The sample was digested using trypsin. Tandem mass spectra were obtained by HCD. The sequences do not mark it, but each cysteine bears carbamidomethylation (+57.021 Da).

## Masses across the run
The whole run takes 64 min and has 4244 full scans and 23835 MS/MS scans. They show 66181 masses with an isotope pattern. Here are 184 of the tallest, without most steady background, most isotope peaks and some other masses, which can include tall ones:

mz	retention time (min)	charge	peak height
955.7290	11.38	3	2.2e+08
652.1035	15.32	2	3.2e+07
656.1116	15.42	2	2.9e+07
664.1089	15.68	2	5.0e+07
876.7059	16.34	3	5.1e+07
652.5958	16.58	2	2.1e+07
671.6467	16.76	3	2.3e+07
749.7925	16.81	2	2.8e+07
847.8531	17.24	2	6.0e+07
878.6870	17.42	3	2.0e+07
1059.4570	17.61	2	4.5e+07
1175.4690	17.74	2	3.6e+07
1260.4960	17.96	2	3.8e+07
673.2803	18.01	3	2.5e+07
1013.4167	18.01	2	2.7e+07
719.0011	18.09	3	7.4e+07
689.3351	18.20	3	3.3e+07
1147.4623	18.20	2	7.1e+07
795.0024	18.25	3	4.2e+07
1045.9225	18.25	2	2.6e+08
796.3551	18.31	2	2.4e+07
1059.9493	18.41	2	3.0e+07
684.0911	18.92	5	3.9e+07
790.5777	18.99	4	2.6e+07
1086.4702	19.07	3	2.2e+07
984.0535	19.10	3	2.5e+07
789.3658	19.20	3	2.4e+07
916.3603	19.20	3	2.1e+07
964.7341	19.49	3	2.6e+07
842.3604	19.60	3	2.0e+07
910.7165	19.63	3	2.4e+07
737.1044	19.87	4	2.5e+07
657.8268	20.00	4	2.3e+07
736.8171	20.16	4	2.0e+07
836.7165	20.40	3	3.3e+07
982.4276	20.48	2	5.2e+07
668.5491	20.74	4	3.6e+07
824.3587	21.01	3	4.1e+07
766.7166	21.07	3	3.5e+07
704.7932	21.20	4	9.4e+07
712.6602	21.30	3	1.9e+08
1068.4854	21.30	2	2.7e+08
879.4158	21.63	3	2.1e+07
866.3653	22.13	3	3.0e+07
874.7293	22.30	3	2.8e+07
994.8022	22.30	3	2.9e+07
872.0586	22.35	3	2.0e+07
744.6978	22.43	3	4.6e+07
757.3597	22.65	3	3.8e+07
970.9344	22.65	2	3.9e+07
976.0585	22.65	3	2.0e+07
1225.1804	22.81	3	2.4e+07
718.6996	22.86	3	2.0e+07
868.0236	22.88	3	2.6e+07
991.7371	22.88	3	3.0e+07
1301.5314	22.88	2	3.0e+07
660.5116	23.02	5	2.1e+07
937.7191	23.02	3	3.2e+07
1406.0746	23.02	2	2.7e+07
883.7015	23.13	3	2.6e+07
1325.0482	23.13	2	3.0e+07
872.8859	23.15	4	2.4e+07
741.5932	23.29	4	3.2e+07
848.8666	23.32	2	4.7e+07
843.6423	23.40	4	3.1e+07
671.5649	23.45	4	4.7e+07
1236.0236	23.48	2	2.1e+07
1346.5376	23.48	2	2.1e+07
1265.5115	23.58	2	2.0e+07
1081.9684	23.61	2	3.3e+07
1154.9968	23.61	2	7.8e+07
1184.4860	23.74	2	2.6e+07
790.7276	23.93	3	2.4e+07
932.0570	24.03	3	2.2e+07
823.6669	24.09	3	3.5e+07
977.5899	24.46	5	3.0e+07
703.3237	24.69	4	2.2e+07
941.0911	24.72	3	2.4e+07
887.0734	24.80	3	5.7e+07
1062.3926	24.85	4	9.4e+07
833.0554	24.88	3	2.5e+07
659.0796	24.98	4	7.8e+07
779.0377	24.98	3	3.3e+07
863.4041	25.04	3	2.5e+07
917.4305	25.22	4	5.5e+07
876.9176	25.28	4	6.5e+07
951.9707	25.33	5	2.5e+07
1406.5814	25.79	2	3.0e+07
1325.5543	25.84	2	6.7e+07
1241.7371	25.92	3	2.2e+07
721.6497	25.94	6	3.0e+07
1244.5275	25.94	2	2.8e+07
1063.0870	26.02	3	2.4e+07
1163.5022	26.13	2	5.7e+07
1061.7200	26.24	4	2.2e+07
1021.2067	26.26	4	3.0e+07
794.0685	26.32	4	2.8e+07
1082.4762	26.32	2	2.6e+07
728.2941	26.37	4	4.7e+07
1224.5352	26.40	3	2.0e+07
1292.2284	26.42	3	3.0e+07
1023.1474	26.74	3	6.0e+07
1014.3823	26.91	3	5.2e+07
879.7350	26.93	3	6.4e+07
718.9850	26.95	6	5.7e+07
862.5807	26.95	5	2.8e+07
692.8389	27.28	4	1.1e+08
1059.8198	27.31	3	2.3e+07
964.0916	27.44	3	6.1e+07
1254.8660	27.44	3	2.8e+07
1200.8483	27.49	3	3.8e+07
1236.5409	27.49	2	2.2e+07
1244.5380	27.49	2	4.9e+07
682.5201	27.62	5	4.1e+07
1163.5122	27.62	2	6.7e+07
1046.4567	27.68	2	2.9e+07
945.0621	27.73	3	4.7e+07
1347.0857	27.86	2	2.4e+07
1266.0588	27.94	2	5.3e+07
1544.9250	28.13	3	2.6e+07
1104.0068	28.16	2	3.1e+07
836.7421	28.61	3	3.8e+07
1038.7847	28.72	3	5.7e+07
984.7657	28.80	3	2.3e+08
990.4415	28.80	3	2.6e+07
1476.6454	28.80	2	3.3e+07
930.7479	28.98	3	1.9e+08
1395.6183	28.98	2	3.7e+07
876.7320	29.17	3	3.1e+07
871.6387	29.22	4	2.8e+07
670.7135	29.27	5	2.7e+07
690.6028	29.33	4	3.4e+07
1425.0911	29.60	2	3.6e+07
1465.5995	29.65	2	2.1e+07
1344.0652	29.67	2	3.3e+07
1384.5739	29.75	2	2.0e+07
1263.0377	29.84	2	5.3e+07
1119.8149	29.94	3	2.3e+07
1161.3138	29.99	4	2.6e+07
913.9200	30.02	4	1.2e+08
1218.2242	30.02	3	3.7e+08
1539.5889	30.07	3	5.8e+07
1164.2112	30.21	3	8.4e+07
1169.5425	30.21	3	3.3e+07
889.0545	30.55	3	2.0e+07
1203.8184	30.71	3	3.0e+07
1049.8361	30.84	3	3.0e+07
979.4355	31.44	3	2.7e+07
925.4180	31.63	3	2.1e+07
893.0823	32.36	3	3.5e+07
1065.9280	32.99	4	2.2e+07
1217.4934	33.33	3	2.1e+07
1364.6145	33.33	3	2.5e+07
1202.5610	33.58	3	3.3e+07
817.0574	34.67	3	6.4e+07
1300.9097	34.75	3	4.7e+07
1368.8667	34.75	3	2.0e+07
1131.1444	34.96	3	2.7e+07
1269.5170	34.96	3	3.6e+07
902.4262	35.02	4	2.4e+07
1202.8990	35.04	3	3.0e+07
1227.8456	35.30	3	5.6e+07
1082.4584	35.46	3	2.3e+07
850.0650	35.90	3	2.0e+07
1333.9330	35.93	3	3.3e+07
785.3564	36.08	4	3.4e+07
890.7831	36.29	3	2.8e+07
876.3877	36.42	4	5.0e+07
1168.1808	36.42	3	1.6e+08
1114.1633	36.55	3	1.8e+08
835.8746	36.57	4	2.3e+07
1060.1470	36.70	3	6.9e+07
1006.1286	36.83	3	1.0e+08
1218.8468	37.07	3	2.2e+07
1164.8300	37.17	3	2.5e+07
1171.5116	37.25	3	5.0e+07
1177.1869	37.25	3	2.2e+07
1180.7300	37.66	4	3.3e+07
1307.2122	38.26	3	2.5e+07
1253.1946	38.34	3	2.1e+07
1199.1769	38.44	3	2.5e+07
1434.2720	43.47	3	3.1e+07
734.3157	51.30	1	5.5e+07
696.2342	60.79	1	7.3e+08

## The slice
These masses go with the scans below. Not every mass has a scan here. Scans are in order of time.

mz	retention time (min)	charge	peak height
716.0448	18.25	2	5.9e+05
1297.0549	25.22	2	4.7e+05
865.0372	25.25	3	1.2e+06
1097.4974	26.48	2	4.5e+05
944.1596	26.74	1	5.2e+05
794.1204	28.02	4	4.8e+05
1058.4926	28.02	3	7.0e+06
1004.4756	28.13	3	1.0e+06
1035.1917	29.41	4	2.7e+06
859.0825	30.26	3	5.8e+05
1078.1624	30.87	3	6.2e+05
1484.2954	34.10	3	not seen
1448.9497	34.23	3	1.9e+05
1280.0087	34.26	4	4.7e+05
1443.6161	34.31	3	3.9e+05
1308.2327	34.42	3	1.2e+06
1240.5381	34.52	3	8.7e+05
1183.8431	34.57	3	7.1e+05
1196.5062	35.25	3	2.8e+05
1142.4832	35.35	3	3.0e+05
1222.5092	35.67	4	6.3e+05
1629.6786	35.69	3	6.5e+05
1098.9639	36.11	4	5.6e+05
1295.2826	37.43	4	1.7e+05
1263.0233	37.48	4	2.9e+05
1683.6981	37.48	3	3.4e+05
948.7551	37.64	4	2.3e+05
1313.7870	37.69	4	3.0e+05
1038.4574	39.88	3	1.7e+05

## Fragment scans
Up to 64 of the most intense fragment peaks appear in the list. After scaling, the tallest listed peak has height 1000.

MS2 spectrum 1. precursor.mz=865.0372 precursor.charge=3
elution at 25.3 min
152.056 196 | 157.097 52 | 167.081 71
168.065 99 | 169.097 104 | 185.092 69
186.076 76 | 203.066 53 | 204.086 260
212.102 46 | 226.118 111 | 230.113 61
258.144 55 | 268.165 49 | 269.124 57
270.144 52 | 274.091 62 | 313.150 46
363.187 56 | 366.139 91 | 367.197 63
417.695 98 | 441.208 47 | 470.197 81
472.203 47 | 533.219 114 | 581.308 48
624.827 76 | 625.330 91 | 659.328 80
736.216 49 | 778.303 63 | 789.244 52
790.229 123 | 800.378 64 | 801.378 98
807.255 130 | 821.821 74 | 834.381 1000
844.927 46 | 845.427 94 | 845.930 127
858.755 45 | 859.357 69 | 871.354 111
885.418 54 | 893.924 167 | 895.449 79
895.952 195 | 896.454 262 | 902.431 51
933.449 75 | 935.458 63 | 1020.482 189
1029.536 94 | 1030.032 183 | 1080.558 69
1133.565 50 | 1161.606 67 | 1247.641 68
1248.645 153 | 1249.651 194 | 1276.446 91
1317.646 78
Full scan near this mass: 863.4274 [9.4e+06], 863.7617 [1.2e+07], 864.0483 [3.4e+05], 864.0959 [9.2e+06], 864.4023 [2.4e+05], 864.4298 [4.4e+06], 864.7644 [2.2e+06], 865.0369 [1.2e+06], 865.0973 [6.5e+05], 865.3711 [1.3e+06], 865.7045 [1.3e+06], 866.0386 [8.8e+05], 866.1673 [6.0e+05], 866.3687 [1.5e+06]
Labelled peaks: 834.381 y8, 1020.482 y10, 893.924 y18(2+), 807.255 b8, 790.229 b8-17, 226.118 int APG, 417.695 y8(2+), 1276.446 b13, 470.197 int PGNSN, 659.328 y13(2+), 1317.646 y13, 933.449 y9, 859.357 parent-17(3+), 269.124 int PGN, 363.187 y3, 258.144 y2-18, 885.418 y18-17(2+), 203.066 b2, 789.244 b8-18, 1133.565 y11, 736.216 b7, 472.203 int PSSAE
Best hit: SDNSGCDAPGNSNPSLSVPSSAESEK
Estimated probability: 90%

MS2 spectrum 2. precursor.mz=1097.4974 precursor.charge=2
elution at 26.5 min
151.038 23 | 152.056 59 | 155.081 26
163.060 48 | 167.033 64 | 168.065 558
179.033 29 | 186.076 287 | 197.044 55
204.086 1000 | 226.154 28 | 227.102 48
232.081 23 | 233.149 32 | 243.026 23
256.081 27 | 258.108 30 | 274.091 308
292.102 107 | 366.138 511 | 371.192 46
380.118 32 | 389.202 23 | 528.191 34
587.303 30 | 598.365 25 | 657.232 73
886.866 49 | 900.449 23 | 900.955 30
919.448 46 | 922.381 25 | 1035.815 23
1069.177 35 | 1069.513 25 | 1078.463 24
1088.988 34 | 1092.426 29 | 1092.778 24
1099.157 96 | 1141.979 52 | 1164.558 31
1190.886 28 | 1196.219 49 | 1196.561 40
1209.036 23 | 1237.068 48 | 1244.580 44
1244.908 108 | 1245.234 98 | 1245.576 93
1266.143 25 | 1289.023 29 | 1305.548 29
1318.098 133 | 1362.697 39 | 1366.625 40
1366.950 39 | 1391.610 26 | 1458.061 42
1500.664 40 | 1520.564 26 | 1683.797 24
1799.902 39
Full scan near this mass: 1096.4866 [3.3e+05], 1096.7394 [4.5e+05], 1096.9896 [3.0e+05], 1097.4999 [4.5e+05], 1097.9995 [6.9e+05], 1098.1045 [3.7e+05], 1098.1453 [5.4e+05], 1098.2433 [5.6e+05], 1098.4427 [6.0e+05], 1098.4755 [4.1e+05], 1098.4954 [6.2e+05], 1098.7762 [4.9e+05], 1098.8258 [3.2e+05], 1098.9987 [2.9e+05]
Labelled peaks: 371.192 y3-18, 1088.988 parent-17(2+), 1078.463 b11, 389.202 y3
Best hit: GGPPGQFHDNANGGQNGTVQEI
Estimated probability: 60%

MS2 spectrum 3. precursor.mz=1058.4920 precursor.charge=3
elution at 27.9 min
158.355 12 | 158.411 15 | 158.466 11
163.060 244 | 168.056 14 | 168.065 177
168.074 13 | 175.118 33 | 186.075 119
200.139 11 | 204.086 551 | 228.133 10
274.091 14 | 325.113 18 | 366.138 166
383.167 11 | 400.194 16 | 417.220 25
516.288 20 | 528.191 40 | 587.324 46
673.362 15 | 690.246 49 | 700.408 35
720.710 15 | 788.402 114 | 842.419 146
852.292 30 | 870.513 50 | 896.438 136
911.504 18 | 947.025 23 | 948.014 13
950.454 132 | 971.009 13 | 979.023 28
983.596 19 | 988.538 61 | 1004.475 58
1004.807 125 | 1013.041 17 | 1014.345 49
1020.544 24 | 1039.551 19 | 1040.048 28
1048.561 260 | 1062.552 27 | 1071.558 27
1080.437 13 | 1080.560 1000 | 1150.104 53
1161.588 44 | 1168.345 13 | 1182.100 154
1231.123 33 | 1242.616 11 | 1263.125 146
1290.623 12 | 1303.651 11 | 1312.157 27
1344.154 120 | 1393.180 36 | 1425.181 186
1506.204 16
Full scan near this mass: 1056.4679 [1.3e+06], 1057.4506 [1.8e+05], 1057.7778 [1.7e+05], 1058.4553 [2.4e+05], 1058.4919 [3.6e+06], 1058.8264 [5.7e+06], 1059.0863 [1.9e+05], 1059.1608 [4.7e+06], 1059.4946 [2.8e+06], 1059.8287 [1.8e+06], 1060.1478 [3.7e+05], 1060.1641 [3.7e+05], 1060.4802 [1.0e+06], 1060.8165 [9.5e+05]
Labelled peaks: 1080.560 Y1(2+), 204.086 HexNAc, 1425.181 Y5(2+), 168.065 HexNAc-2H2O, 366.138 HexHexNAc, 1182.100 Y2(2+), 842.419 Y3(3+), 1263.125 Y3(2+), 896.438 Y4(3+), 950.454 Y5(3+), 1344.154 Y4(2+), 186.075 HexNAc-H2O, 788.402 Y2(3+), 870.513 y8, 587.324 y5, 528.191 Hex2HexNAc, 700.408 y6, 175.118 y1, 979.023 Y0(2+), 417.220 y3, 516.288 y4, 983.596 y9, 400.194 y3-17, 720.710 Y1(3+), 200.139 a2, 228.133 b2
Best hit: NLRN(HexNAc2Hex5)M(ox)SNQLGLLAVNQR
Estimated probability: 90%

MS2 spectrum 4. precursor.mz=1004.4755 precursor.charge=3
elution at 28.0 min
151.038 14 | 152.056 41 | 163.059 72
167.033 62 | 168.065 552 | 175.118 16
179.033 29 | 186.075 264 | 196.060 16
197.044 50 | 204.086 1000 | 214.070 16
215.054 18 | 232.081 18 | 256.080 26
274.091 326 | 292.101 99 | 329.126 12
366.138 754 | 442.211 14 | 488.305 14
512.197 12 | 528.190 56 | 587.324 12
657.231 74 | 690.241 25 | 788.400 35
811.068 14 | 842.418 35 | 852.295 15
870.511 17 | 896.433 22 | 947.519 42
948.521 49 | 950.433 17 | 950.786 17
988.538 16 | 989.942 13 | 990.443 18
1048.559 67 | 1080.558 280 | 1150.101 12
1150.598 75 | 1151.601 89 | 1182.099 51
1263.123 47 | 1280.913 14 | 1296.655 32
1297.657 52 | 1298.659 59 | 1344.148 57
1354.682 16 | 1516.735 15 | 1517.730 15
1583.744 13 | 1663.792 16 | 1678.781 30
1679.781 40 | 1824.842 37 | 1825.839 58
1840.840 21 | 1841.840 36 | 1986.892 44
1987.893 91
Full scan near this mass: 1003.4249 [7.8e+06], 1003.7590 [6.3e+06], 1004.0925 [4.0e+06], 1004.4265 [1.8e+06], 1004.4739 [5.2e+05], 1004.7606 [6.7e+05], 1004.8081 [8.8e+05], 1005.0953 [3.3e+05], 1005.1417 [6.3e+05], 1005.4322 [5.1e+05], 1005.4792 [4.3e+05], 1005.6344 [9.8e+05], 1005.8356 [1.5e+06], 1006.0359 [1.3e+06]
Labelled peaks: nothing assigned
Best hit: not identified

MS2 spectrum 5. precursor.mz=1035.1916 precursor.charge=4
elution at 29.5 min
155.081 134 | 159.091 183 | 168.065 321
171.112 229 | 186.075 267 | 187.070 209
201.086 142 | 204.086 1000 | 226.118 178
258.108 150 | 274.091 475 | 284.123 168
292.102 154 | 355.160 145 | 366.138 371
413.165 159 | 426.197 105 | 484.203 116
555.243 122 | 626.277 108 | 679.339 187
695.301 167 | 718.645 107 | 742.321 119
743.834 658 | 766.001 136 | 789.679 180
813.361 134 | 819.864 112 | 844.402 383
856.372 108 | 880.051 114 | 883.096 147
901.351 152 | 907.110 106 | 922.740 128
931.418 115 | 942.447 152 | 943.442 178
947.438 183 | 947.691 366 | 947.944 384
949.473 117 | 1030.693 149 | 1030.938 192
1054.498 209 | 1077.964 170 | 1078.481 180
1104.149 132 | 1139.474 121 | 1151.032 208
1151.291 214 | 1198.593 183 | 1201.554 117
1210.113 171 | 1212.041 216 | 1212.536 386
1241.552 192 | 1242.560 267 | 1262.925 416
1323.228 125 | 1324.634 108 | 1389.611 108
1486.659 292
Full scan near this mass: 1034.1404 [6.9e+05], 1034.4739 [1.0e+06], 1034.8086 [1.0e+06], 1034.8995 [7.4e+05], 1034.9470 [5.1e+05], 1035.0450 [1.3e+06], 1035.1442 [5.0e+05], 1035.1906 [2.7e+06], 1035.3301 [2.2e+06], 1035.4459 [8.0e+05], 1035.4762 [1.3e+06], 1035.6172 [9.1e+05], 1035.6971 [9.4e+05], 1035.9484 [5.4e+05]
Labelled peaks: 743.834 y14(2+), 1486.659 y14, 171.112 b2, 1030.938 parent-17(4+), 159.091 Imm-W, 695.301 y13(2+), 1030.693 parent-18(4+), 355.160 b4-18, 1323.228 y36(3+), 1139.474 y21(2+), 1389.611 y13
Best hit: AVSDWIDEQEKGSSEQAESDN(deam)MDVPPEDDSKEGAGEQK
Estimated probability: 30%
Also possible: AVSDWIDEQ(deam)EKGSSEQAESDNMDVPPEDDSKEGAGEQK (prob. 15%); AVSDWIDEQEKGSSEQ(deam)AESDNMDVPPEDDSKEGAGEQK (prob. 10%)

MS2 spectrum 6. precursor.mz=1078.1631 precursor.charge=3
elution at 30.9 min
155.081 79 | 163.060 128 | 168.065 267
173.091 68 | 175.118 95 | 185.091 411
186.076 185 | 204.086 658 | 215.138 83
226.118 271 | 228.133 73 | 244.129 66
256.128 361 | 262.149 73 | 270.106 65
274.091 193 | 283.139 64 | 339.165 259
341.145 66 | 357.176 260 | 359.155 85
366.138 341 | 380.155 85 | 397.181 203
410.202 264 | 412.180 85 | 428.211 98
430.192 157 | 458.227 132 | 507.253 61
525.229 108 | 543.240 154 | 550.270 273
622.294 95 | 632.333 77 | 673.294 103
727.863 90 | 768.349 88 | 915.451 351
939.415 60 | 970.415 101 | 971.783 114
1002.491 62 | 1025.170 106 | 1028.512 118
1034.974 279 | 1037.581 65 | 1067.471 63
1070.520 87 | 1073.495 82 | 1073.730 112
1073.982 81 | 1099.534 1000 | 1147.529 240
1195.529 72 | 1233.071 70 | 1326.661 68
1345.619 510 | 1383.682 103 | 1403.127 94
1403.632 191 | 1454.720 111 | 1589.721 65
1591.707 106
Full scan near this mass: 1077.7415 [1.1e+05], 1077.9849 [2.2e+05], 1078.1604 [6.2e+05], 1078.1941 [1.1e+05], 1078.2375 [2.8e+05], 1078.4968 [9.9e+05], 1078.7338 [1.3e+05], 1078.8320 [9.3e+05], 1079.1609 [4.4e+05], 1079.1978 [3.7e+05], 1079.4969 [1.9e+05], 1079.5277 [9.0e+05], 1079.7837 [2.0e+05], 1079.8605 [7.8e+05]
Labelled peaks: 1099.534 y10, 1345.619 y30(2+), 185.091 b2, 256.128 b3, 915.451 y8, 1034.974 y23(2+), 550.270 y10(2+), 226.118 int PQ, 410.202 b5-18, 357.176 b4, 339.165 b4-18, 1147.529 y25(2+), 397.181 int GNPQ, 1403.632 y31(2+) isotope, 543.240 b6, 458.227 y8(2+), 1454.720 y15, 525.229 b6-18, 1383.682 y14, 428.211 b5, 175.118 y1, 1403.127 y31(2+), 727.863 y15(2+), 768.349 b9, 359.155 int ATAD, 412.180 int PGEQ, 155.081 int PG, 632.333 y5, 262.149 y2, 228.133 a3, 1233.071 y27(2+), 173.091 int AT, 1326.661 y13, 341.145 int ADPG, 244.129 y4-17(2+), 270.106 int DPG, 283.139 int QPG, 1002.491 y9, 939.415 b11
Best hit: (ac)-AAATADPGAGNPQPGDSSGGGAGGGLPSPGEQELSR
Estimated probability: 90%

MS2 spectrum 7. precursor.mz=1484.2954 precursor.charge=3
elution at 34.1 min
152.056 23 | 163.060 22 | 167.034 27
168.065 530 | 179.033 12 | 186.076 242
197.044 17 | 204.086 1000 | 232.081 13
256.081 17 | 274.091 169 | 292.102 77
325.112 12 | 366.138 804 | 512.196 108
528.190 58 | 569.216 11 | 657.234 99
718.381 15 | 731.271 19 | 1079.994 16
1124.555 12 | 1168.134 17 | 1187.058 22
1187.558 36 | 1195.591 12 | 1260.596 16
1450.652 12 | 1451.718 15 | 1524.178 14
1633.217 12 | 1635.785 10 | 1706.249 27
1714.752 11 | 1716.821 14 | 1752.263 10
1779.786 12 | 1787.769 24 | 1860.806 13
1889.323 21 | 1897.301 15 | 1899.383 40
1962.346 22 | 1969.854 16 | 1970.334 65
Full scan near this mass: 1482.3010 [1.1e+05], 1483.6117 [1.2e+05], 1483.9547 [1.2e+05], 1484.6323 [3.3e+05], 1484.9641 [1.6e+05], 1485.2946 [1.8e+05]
Labelled peaks: nothing assigned
Best hit: no reliable match

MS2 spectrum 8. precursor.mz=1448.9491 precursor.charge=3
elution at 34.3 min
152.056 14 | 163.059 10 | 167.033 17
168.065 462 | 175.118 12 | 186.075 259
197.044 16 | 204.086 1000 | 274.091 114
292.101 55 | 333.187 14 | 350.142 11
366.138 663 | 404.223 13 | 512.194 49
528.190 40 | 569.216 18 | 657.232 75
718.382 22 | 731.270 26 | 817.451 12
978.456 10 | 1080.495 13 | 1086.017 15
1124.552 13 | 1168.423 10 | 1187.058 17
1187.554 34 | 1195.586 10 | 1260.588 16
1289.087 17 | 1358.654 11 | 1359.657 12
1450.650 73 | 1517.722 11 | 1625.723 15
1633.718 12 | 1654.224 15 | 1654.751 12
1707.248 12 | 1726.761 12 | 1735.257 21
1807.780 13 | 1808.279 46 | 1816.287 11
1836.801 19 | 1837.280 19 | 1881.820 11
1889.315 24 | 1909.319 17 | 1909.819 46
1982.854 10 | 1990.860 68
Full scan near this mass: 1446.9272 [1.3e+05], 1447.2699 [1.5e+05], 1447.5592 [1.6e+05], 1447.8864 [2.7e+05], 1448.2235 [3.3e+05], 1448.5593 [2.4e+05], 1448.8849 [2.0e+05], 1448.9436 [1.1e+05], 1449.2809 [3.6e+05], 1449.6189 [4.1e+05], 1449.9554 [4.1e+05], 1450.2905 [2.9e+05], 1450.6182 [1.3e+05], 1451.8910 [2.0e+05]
Labelled peaks: 204.086 HexNAc, 366.138 HexHexNAc, 168.065 HexNAc-2H2O, 186.075 HexNAc-H2O, 1450.650 Y4(2+), 512.194 HexHexNAcFuc, 528.190 Hex2HexNAc, 1187.554 Y1(2+) isotope, 718.382 y7, 1187.058 Y1(2+), 333.187 y3, 404.223 y4, 1124.552 y10, 175.118 y1, 817.451 y8, 1359.657 y12 isotope, 1358.654 y12, 978.456 y18(2+), 1195.586 y11
Best hit: ITPNNNGTYACFVSNLATGR, glycosylated (about 2175 Da of glycan, composition uncertain)
Estimated probability: 90%

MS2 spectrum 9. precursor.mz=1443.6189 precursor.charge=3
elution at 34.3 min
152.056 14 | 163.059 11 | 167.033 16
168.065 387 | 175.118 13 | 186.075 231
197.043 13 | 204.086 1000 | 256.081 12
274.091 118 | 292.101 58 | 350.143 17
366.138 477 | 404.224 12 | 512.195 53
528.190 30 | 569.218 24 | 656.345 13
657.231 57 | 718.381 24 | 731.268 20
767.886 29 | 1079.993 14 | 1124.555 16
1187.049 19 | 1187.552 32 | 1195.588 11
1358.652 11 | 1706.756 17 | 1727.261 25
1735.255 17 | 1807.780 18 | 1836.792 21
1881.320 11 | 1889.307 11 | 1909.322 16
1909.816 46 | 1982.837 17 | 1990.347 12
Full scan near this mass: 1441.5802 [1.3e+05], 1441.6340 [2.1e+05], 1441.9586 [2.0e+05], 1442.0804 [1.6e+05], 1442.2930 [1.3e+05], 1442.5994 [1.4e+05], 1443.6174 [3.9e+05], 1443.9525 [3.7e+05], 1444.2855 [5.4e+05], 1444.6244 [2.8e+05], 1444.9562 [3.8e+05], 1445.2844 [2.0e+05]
Labelled peaks: nothing assigned
Best hit: not identified

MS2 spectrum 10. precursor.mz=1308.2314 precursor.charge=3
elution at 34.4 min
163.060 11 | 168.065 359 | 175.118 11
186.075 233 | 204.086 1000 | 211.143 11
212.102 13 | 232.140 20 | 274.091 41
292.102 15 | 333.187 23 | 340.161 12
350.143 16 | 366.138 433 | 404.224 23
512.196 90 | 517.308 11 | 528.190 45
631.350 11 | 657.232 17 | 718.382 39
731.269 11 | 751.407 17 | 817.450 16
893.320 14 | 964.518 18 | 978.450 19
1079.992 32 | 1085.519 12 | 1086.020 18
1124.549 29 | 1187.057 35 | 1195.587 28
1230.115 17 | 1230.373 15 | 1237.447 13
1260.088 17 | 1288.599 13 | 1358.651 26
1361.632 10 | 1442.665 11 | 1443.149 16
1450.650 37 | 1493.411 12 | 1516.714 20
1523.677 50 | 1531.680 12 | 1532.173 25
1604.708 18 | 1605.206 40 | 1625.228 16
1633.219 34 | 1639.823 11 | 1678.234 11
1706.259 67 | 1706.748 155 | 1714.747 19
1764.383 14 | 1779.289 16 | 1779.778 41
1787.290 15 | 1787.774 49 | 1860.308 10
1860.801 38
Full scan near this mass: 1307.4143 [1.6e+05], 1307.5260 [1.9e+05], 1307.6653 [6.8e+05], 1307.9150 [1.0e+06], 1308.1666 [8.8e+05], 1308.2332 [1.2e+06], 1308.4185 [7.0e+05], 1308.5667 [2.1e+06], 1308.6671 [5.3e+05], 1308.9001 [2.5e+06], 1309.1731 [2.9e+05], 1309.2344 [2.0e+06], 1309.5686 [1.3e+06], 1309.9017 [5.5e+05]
Labelled peaks: 204.086 HexNAc, 366.138 HexHexNAc, 168.065 HexNAc-2H2O, 186.075 HexNAc-H2O, 512.196 HexHexNAcFuc, 528.190 Hex2HexNAc, 718.382 y7, 1450.650 Y4(2+), 1187.057 Y1(2+), 1124.549 y10, 1195.587 y11, 1358.651 y12, 1532.173 Y5(2+) isotope, 333.187 y3, 404.224 y4, 232.140 y2, 1516.714 y14, 978.450 y18(2+), 964.518 y9, 1086.020 Y0(2+) isotope, 1260.088 Y1+Fuc(2+), 817.450 y8, 1288.599 Y2(2+), 212.102 int PN, 1531.680 Y5(2+), 1085.519 Y0(2+), 175.118 y1, 517.308 y5, 631.350 y6, 1442.665 y13-17, 1361.632 Y2+Fuc(2+)
Best hit: ITPNNNGTYACFVSNLATGR carrying about 1753 Da of N-glycan of unsettled composition
Estimated probability: 90%

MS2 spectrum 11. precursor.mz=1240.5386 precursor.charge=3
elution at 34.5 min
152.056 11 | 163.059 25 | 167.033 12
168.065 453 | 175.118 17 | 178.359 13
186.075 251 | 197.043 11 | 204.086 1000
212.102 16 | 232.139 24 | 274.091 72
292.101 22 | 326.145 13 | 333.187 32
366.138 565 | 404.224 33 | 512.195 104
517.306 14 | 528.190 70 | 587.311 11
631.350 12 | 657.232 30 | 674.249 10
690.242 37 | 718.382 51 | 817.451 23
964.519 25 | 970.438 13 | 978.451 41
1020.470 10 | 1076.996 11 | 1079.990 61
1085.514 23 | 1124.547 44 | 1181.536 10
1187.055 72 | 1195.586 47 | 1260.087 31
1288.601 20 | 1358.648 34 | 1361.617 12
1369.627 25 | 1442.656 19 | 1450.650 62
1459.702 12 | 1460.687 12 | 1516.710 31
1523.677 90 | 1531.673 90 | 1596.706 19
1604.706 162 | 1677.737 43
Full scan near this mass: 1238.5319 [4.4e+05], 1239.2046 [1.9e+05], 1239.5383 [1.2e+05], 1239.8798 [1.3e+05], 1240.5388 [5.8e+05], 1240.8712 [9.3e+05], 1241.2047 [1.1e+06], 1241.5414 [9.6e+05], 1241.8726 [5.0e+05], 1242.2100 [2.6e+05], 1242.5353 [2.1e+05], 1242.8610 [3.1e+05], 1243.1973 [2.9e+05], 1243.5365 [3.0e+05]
Labelled peaks: 204.086 HexNAc, 366.138 HexHexNAc, 168.065 HexNAc-2H2O, 186.075 HexNAc-H2O, 512.195 HexHexNAcFuc, 1531.673 Y5(2+), 1187.055 Y1(2+), 528.190 Hex2HexNAc, 1450.650 Y4(2+), 718.382 y7, 1195.586 y11, 1124.547 y10, 978.451 y18(2+), 1358.648 y12, 404.224 y4, 333.187 y3, 1260.087 Y1+Fuc(2+), 1516.710 y14, 1369.627 Y3(2+), 964.519 y9, 232.139 y2, 1085.514 Y0(2+), 817.451 y8, 1288.601 Y2(2+), 1442.656 y13-17, 175.118 y1, 212.102 int PN, 517.306 y5, 326.145 int PNN, 1459.702 y13, 631.350 y6, 1361.617 Y2+Fuc(2+), 1020.470 y19-17(2+)
Best hit: ITPNNNGTYACFVSNLATGR, glycosylated (about 1550 Da of glycan, composition uncertain)
Estimated probability: 90%

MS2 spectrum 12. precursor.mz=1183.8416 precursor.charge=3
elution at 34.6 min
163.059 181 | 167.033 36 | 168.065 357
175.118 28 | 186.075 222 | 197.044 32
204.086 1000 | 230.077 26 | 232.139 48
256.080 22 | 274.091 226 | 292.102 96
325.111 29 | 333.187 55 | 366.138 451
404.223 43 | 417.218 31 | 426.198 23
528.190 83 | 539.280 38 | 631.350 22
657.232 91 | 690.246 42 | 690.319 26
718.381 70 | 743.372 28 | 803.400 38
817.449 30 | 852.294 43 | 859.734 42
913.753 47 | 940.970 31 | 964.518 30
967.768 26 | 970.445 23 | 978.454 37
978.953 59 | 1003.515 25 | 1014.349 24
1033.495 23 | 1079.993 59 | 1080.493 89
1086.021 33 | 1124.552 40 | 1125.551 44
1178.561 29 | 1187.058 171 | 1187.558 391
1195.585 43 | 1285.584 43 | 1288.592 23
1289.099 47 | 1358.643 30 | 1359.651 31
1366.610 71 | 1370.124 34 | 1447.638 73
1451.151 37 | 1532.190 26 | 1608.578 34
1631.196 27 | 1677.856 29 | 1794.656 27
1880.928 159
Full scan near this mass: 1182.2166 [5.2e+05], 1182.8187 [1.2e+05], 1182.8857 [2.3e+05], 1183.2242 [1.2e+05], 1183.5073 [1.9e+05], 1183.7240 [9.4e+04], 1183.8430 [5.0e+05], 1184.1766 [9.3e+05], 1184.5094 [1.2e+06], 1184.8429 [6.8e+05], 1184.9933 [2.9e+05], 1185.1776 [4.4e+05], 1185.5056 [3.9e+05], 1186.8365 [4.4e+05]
Labelled peaks: 204.086 HexNAc, 366.138 HexHexNAc, 1187.558 Y1(2+) isotope, 168.065 HexNAc-2H2O, 186.075 HexNAc-H2O, 1187.058 Y1(2+), 528.190 Hex2HexNAc, 718.381 y7, 978.953 y18(2+) isotope, 333.187 y3, 232.139 y2, 1289.099 Y2(2+) isotope, 1125.551 y10 isotope, 404.223 y4, 1195.585 y11, 1124.552 y10, 978.454 y18(2+), 1359.651 y12 isotope, 964.518 y9, 1358.643 y12, 817.449 y8, 1178.561 y11-17, 175.118 y1, 1288.592 Y2(2+), 631.350 y6
Best hit: ITPNNNGTYACFVSNLATGR, glycosylated (about 1378 Da of glycan, composition uncertain), taking the precursor as the M+1 isotope peak
Estimated probability: 90%

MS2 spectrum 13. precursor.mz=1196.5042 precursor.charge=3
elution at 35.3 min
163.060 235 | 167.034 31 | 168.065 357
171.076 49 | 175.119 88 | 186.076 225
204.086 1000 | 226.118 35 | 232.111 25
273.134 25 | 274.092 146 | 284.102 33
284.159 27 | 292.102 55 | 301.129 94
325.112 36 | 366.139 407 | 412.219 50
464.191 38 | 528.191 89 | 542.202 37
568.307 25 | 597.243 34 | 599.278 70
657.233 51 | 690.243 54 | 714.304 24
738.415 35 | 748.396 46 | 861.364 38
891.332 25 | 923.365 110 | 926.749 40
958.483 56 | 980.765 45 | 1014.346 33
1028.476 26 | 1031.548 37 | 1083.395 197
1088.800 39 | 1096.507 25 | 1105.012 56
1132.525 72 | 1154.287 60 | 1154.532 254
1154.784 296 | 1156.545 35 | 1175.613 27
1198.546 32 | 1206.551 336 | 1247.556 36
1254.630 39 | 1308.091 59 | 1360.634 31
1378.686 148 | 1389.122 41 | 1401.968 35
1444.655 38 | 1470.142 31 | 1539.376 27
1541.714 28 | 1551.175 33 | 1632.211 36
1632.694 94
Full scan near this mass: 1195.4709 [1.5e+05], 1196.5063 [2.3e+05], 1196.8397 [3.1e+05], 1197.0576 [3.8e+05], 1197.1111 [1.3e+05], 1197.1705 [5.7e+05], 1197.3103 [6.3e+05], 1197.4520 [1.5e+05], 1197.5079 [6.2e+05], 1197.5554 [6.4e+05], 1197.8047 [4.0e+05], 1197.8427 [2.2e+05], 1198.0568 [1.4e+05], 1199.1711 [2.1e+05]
Labelled peaks: 204.086 HexNAc, 366.139 HexHexNAc, 168.065 HexNAc-2H2O, 1206.551 Y1(2+), 186.076 HexNAc-H2O, 301.129 b2, 528.191 Hex2HexNAc, 175.119 y1, 1132.525 y10, 599.278 y5, 1308.091 Y2(2+), 1105.012 Y0(2+), 1389.122 Y3(2+), 464.191 b3, 1247.556 y11, 1551.175 Y5(2+), 1360.634 y12, 1470.142 Y4(2+), 273.134 a2, 714.304 y6
Best hit: YHYNGTLLDGTLFDSSYSR, glycosylated (about 1378 Da of glycan, composition uncertain)
Estimated probability: 90%

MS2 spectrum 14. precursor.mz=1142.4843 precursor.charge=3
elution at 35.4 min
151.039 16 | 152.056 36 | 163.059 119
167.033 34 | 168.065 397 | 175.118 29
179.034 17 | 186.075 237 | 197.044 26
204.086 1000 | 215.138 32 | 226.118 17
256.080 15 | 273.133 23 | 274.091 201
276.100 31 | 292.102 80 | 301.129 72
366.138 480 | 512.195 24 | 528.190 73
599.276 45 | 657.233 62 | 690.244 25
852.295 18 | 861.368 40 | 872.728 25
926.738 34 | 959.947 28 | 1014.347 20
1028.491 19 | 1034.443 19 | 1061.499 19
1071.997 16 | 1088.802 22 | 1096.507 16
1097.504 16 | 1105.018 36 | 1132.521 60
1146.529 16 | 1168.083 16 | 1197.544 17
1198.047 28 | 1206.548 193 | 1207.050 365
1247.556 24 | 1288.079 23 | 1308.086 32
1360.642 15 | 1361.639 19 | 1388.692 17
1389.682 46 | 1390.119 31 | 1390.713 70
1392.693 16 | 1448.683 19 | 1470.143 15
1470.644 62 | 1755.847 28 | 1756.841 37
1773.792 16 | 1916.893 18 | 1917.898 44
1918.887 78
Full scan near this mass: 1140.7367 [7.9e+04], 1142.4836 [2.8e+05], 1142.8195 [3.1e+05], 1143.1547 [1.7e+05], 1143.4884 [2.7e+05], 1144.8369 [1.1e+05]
Labelled peaks: 204.086 HexNAc, 366.138 HexHexNAc, 168.065 HexNAc-2H2O, 1207.050 Y1(2+) isotope, 186.075 HexNAc-H2O, 1206.548 Y1(2+), 528.190 Hex2HexNAc, 301.129 b2, 1132.521 y10, 599.276 y5, 861.368 y7, 1105.018 Y0(2+), 215.138 int TL, 1308.086 Y2(2+), 175.118 y1, 1247.556 y11, 273.133 a2, 1361.639 y12 isotope, 1034.443 Y5(3+), 1360.642 y12, 1470.143 Y4(2+)
Best hit: YHYNGTLLDGTLFDSSYSR, glycosylated (about 1216 Da of glycan, composition uncertain)
Estimated probability: 90%

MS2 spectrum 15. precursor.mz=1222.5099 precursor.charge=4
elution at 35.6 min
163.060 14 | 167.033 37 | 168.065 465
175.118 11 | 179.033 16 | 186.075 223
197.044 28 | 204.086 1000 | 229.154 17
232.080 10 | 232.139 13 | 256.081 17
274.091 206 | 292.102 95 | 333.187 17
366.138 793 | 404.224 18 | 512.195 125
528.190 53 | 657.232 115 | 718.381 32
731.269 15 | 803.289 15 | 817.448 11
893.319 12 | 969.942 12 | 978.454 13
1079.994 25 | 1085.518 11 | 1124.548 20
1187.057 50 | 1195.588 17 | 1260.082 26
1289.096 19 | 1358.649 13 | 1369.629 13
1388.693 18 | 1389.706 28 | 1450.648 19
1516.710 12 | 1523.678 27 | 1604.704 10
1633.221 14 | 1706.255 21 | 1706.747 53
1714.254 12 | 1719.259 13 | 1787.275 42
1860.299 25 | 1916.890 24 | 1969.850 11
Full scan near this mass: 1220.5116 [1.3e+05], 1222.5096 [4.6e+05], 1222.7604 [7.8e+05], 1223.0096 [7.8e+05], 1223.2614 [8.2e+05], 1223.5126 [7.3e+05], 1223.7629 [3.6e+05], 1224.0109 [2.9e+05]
Labelled peaks: 204.086 HexNAc, 366.138 HexHexNAc, 168.065 HexNAc-2H2O, 186.075 HexNAc-H2O, 274.091 NeuAc-H2O, 512.195 HexHexNAcFuc, 657.232 HexHexNAcNeuAc, 292.102 NeuAc, 528.190 Hex2HexNAc, 1187.057 Y1(2+), 718.381 y7, 1260.082 Y1+Fuc(2+), 1124.548 y10, 1450.648 Y4(2+), 404.224 y4, 333.187 y3, 1195.588 y11, 1358.649 y12, 1369.629 Y3(2+), 978.454 y18(2+), 232.139 y2, 1516.710 y14, 969.942 y18-17(2+), 1085.518 Y0(2+), 817.448 y8, 175.118 y1
Best hit: ITPNNN(HexNAc5Hex6Fuc1NeuAc2)GTYACFVSNLATGR selected as M+1
Estimated probability: 90%

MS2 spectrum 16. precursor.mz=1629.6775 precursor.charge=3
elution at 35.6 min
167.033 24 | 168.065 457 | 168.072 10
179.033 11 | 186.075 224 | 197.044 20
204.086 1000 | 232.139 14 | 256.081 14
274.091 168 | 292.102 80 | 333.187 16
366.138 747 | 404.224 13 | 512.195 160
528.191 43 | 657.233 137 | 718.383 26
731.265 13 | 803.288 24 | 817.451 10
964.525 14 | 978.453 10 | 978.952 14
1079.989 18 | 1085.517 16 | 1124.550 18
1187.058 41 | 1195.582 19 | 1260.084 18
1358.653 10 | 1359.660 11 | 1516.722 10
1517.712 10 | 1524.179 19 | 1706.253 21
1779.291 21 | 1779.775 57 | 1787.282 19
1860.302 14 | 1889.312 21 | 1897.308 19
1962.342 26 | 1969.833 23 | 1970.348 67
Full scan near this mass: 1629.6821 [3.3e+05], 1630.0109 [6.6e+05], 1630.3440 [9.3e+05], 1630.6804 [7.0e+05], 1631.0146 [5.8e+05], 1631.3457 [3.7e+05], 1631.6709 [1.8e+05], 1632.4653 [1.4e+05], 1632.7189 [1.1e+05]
Labelled peaks: 204.086 HexNAc, 366.138 HexHexNAc, 168.065 HexNAc-2H2O, 186.075 HexNAc-H2O, 274.091 NeuAc-H2O, 512.195 HexHexNAcFuc, 657.233 HexHexNAcNeuAc, 292.102 NeuAc, 528.191 Hex2HexNAc, 1187.058 Y1(2+), 718.383 y7, 1195.582 y11, 1260.084 Y1+Fuc(2+), 1124.550 y10, 1085.517 Y0(2+), 333.187 y3, 232.139 y2, 964.525 y9, 978.952 y18(2+) isotope, 404.224 y4, 1359.660 y12 isotope, 1358.653 y12, 1516.722 y14, 817.451 y8, 978.453 y18(2+)
Best hit: ITPNNN(HexNAc5Hex6Fuc1NeuAc2)GTYACFVSNLATGR selected as M+1
Estimated probability: 90%

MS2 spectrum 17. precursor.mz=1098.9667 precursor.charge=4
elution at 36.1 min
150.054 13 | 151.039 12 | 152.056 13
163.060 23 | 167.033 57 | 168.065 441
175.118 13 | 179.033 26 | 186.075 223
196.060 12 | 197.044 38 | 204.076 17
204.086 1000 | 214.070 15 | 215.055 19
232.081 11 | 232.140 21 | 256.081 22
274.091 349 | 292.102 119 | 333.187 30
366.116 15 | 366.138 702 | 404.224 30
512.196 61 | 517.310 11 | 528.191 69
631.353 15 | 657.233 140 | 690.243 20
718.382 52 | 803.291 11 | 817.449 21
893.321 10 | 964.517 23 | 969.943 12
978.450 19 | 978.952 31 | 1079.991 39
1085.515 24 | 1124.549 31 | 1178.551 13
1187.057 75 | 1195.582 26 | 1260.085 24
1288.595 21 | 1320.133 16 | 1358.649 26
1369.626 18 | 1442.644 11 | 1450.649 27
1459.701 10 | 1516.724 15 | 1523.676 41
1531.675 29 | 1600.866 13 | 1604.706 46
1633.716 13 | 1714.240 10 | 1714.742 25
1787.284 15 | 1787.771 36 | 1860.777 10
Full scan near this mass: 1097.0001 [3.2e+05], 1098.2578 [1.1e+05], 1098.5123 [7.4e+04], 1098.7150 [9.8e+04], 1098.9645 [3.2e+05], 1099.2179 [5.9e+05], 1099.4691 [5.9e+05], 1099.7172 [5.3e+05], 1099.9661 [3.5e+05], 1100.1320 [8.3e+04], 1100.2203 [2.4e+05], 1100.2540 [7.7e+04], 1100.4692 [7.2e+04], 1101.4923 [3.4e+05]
Labelled peaks: 204.086 HexNAc, 366.138 HexHexNAc, 168.065 HexNAc-2H2O, 274.091 NeuAc-H2O, 186.075 HexNAc-H2O, 657.233 HexHexNAcNeuAc, 292.102 NeuAc, 1187.057 Y1(2+), 528.191 Hex2HexNAc, 512.196 HexHexNAcFuc, 718.382 y7, 978.952 y18(2+) isotope, 1124.549 y10, 333.187 y3, 404.224 y4, 1531.675 Y5(2+), 1450.649 Y4(2+), 1195.582 y11, 1358.649 y12, 1260.085 Y1+Fuc(2+), 1085.515 Y0(2+), 964.517 y9, 232.140 y2, 1288.595 Y2(2+), 817.449 y8, 978.450 y18(2+), 1369.626 Y3(2+), 1516.724 y14, 631.353 y6, 1178.551 y11-17, 175.118 y1, 969.943 y18-17(2+), 517.310 y5, 1459.701 y13
Best hit: ITPNNN(HexNAc4Hex6Fuc1NeuAc1)GTYACFVSNLATGR selected as M+1
Estimated probability: 90%

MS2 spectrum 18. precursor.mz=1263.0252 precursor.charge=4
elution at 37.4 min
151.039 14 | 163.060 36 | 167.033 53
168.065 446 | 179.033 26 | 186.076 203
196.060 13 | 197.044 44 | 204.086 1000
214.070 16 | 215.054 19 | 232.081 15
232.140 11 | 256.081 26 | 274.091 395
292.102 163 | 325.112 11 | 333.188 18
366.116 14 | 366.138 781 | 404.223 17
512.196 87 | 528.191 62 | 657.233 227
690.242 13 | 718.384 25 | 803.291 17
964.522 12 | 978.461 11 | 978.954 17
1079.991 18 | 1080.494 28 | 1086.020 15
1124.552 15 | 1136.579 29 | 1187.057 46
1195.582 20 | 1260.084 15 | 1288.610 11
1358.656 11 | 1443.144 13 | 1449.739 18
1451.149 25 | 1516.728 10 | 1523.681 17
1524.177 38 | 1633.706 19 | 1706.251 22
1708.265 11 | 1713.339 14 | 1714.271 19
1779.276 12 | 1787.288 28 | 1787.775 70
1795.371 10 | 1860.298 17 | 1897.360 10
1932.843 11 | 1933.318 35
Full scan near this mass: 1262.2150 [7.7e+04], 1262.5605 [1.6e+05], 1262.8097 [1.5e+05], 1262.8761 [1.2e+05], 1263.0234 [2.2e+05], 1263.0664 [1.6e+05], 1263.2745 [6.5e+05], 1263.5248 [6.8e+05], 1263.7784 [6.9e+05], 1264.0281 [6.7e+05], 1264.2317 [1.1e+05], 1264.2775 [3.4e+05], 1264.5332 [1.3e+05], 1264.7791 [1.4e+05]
Labelled peaks: 204.086 HexNAc, 366.138 HexHexNAc, 168.065 HexNAc-2H2O, 274.091 NeuAc-H2O, 657.233 HexHexNAcNeuAc, 186.076 HexNAc-H2O, 292.102 NeuAc, 512.196 HexHexNAcFuc, 528.191 Hex2HexNAc, 1187.057 Y1(2+), 718.384 y7, 1195.582 y11, 333.188 y3, 404.223 y4, 978.954 y18(2+) isotope, 1124.552 y10, 1260.084 Y1+Fuc(2+), 964.522 y9, 1288.610 Y2(2+), 978.461 y18(2+), 1358.656 y12, 232.140 y2, 1516.728 y14
Best hit: ITPNNN(HexNAc5Hex7Fuc1NeuAc2)GTYACFVSNLATGR selected as M+1
Estimated probability: 90%

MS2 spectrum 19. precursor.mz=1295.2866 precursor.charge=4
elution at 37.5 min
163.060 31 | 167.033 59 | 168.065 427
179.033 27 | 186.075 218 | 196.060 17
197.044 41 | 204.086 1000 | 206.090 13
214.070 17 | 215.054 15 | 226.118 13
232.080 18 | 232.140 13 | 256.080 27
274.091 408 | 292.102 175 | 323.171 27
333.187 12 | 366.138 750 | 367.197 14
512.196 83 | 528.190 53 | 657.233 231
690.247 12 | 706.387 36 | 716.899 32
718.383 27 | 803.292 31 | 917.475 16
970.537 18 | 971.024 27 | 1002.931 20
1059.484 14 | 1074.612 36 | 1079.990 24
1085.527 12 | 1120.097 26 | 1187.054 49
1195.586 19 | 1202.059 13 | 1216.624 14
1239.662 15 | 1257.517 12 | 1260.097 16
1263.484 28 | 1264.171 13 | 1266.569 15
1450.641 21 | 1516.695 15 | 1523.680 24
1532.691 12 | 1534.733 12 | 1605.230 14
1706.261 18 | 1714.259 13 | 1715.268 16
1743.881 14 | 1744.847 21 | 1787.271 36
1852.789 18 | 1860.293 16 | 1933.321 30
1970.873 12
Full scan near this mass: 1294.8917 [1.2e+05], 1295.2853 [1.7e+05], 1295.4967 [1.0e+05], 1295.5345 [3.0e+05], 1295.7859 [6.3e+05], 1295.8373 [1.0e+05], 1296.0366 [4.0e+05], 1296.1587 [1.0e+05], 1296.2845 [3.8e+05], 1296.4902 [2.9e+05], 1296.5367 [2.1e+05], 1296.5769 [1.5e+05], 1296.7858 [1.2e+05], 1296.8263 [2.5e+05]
Labelled peaks: 204.086 HexNAc, 366.138 HexHexNAc, 168.065 HexNAc-2H2O, 274.091 NeuAc-H2O, 657.233 HexHexNAcNeuAc, 186.075 HexNAc-H2O, 292.102 NeuAc, 512.196 HexHexNAcFuc, 528.190 Hex2HexNAc, 1187.054 Y1(2+), 718.383 y7, 1450.641 Y4(2+), 1195.586 y11, 1260.097 Y1+Fuc(2+), 232.140 y2, 333.187 y3, 1085.527 Y0(2+)
Best hit: ITPNNN(HexNAc5Hex6Fuc1NeuAc3)GTYACFVSNLATGR selected as M+1
Estimated probability: 90%

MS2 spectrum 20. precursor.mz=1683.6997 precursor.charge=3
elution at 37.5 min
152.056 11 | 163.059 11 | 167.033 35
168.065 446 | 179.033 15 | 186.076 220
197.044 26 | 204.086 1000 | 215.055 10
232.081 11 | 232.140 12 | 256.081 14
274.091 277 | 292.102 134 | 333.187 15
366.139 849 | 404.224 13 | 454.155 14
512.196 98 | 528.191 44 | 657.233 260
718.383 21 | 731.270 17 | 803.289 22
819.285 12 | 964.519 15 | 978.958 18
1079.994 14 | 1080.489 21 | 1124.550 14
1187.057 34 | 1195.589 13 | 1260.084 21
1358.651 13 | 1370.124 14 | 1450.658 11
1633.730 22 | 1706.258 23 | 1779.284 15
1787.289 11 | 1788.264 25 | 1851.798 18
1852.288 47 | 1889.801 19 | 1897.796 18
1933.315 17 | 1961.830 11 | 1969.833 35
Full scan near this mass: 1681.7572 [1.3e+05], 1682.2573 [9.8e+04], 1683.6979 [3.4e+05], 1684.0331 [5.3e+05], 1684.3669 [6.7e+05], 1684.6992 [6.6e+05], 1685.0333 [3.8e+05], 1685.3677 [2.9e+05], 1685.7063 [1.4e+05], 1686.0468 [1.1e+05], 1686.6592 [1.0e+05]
Labelled peaks: 204.086 HexNAc, 366.139 HexHexNAc, 168.065 HexNAc-2H2O, 274.091 NeuAc-H2O, 657.233 HexHexNAcNeuAc, 186.076 HexNAc-H2O, 292.102 NeuAc, 512.196 HexHexNAcFuc, 528.191 Hex2HexNAc, 1187.057 Y1(2+), 718.383 y7, 1260.084 Y1+Fuc(2+), 964.519 y9, 333.187 y3, 1124.550 y10, 404.224 y4, 1195.589 y11, 1358.651 y12, 232.140 y2, 1450.658 Y4(2+)
Best hit: ITPNNN(HexNAc5Hex7Fuc1NeuAc2)GTYACFVSNLATGR selected as M+1
Estimated probability: 90%

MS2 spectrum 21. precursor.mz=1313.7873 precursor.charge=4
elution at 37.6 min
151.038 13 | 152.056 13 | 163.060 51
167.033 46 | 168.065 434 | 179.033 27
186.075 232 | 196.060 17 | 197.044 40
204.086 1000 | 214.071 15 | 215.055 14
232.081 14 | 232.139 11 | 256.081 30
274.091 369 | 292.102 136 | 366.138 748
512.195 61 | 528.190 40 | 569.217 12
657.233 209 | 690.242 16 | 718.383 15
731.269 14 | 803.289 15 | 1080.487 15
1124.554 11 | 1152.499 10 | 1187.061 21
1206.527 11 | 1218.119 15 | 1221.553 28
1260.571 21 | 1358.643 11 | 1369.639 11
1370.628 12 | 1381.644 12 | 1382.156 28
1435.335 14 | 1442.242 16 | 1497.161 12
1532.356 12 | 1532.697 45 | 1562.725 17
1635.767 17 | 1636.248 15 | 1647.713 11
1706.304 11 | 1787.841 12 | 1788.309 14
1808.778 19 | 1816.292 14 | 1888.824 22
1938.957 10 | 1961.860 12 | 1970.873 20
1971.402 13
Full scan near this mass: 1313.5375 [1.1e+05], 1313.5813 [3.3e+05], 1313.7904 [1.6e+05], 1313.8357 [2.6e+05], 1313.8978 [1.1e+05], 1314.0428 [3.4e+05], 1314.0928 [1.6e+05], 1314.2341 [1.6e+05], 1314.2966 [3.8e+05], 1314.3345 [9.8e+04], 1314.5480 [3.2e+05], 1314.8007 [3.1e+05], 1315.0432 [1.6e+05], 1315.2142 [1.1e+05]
Labelled peaks: 204.086 HexNAc, 366.138 HexHexNAc, 168.065 HexNAc-2H2O, 274.091 NeuAc-H2O, 186.075 HexNAc-H2O, 657.233 HexHexNAcNeuAc, 292.102 NeuAc, 512.195 HexHexNAcFuc, 528.190 Hex2HexNAc, 1187.061 Y1(2+), 718.383 y7, 1369.639 Y3(2+), 232.139 y2, 1358.643 y12, 1206.527 b11, 1124.554 y10
Best hit: ITPNNN(HexNAc6Hex7Fuc1NeuAc2)GTYACFVSNLATGR selected as M+1
Estimated probability: 90%

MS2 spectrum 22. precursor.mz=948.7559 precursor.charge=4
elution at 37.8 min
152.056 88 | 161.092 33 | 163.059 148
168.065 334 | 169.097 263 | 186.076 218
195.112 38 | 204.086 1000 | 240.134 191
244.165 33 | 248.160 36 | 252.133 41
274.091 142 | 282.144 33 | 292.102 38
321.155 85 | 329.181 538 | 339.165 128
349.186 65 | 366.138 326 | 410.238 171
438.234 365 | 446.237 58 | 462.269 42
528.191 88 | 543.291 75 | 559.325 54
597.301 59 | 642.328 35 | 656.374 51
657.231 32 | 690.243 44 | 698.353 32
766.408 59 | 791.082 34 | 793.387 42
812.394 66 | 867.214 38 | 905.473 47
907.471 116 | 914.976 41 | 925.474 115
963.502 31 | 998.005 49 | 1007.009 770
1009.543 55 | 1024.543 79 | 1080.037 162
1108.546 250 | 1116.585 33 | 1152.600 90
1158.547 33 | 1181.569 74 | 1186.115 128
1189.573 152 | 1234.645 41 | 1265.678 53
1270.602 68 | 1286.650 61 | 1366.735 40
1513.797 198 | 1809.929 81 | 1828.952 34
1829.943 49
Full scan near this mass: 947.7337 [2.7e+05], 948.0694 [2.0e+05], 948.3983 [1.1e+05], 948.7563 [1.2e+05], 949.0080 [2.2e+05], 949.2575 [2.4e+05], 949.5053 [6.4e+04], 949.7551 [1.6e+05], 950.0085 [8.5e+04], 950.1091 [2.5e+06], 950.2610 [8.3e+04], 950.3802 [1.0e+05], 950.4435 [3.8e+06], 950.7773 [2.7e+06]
Labelled peaks: nothing assigned
Best hit: no confident match

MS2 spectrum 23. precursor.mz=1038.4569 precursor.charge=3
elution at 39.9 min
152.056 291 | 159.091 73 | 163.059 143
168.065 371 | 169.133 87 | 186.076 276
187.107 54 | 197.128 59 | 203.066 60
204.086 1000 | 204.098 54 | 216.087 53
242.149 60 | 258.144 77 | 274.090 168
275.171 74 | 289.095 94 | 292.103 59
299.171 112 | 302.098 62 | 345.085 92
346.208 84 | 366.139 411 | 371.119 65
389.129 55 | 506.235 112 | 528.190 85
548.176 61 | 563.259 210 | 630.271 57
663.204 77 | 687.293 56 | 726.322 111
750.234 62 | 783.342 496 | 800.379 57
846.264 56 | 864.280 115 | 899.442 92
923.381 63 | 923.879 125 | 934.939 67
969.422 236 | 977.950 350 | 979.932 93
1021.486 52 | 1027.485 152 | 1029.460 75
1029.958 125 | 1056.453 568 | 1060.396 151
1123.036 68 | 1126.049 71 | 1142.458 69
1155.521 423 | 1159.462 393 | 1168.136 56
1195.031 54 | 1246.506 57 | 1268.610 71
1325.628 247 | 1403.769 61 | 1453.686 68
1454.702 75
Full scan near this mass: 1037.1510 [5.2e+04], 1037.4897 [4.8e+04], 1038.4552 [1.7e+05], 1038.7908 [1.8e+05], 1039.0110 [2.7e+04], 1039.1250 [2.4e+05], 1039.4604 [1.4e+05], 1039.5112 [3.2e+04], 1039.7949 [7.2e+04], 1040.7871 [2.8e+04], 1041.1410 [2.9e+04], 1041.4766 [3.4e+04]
Labelled peaks: 1056.453 y9, 783.342 y7, 1155.521 y10, 1159.462 b12, 977.950 y18(2+), 1325.628 y12, 969.422 y8, 563.259 y5, 1027.485 y19(2+), 1060.396 b11, 864.280 b9, 506.235 y4, 299.171 int LQG, 726.322 y6, 289.095 int CQ, 345.085 b3-18, 169.133 int PV-28, 346.208 y3, 258.144 y2-17, 663.204 b6, 1454.702 y13 isotope, 275.171 y2, 159.091 Imm-W, 1268.610 y11, 1453.686 y13, 750.234 b7, 302.098 int N(deam)GE, 548.176 b5, 203.066 b2, 242.149 int LQ, 197.128 int PV, 1246.506 b13, 846.264 b9-18, 389.129 int SN(deam)GE, 187.107 int VS
Best hit: DSCQGDSGGPVVSN(deam)GELQGIVSWGYGCAQK
Estimated probability: 90%

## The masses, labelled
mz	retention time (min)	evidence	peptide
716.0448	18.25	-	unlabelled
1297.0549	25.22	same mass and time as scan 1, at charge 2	SDNSGCDAPGNSNPSLSVPSSAESEK
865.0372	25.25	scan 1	SDNSGCDAPGNSNPSLSVPSSAESEK
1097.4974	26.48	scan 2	GGPPGQFHDNANGGQNGTVQEI (uncertain)
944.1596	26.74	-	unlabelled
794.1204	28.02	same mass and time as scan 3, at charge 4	NLRN(HexNAc2Hex5)M(ox)SNQLGLLAVNQR
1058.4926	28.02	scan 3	NLRN(HexNAc2Hex5)M(ox)SNQLGLLAVNQR
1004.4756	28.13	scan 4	unlabelled
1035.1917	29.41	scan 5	AVSDWIDEQEKGSSEQAESDN(deam)MDVPPEDDSKEGAGEQK (only a guess)
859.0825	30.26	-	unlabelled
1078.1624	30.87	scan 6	(ac)-AAATADPGAGNPQPGDSSGGGAGGGLPSPGEQELSR
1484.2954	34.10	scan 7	unlabelled
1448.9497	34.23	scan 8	ITPNNNGTYACFVSNLATGR carrying about 2175 Da of N-glycan of unsettled composition
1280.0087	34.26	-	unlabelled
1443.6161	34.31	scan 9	unlabelled
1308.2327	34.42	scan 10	ITPNNNGTYACFVSNLATGR, glycosylated (about 1753 Da of glycan, composition uncertain)
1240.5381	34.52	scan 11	ITPNNNGTYACFVSNLATGR with an N-glycan of about 1550 Da, composition not settled
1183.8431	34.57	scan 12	ITPNNNGTYACFVSNLATGR plus an N-glycan near 1378 Da; its composition is open, taking the precursor as the M+1 isotope peak
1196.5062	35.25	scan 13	YHYNGTLLDGTLFDSSYSR carrying about 1378 Da of N-glycan of unsettled composition
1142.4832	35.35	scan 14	YHYNGTLLDGTLFDSSYSR, glycosylated (about 1216 Da of glycan, composition uncertain)
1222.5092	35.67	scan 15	ITPNNN(HexNAc5Hex6Fuc1NeuAc2)GTYACFVSNLATGR selected as M+1
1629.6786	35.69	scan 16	ITPNNN(HexNAc5Hex6Fuc1NeuAc2)GTYACFVSNLATGR selected as M+1
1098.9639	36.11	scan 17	ITPNNN(HexNAc4Hex6Fuc1NeuAc1)GTYACFVSNLATGR selected as M+1
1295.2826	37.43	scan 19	ITPNNN(HexNAc5Hex6Fuc1NeuAc3)GTYACFVSNLATGR selected as M+1
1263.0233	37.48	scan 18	ITPNNN(HexNAc5Hex7Fuc1NeuAc2)GTYACFVSNLATGR selected as M+1
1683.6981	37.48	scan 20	ITPNNN(HexNAc5Hex7Fuc1NeuAc2)GTYACFVSNLATGR selected as M+1
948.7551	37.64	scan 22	unlabelled
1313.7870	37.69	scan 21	ITPNNN(HexNAc6Hex7Fuc1NeuAc2)GTYACFVSNLATGR selected as M+1
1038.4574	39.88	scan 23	DSCQGDSGGPVVSN(deam)GELQGIVSWGYGCAQK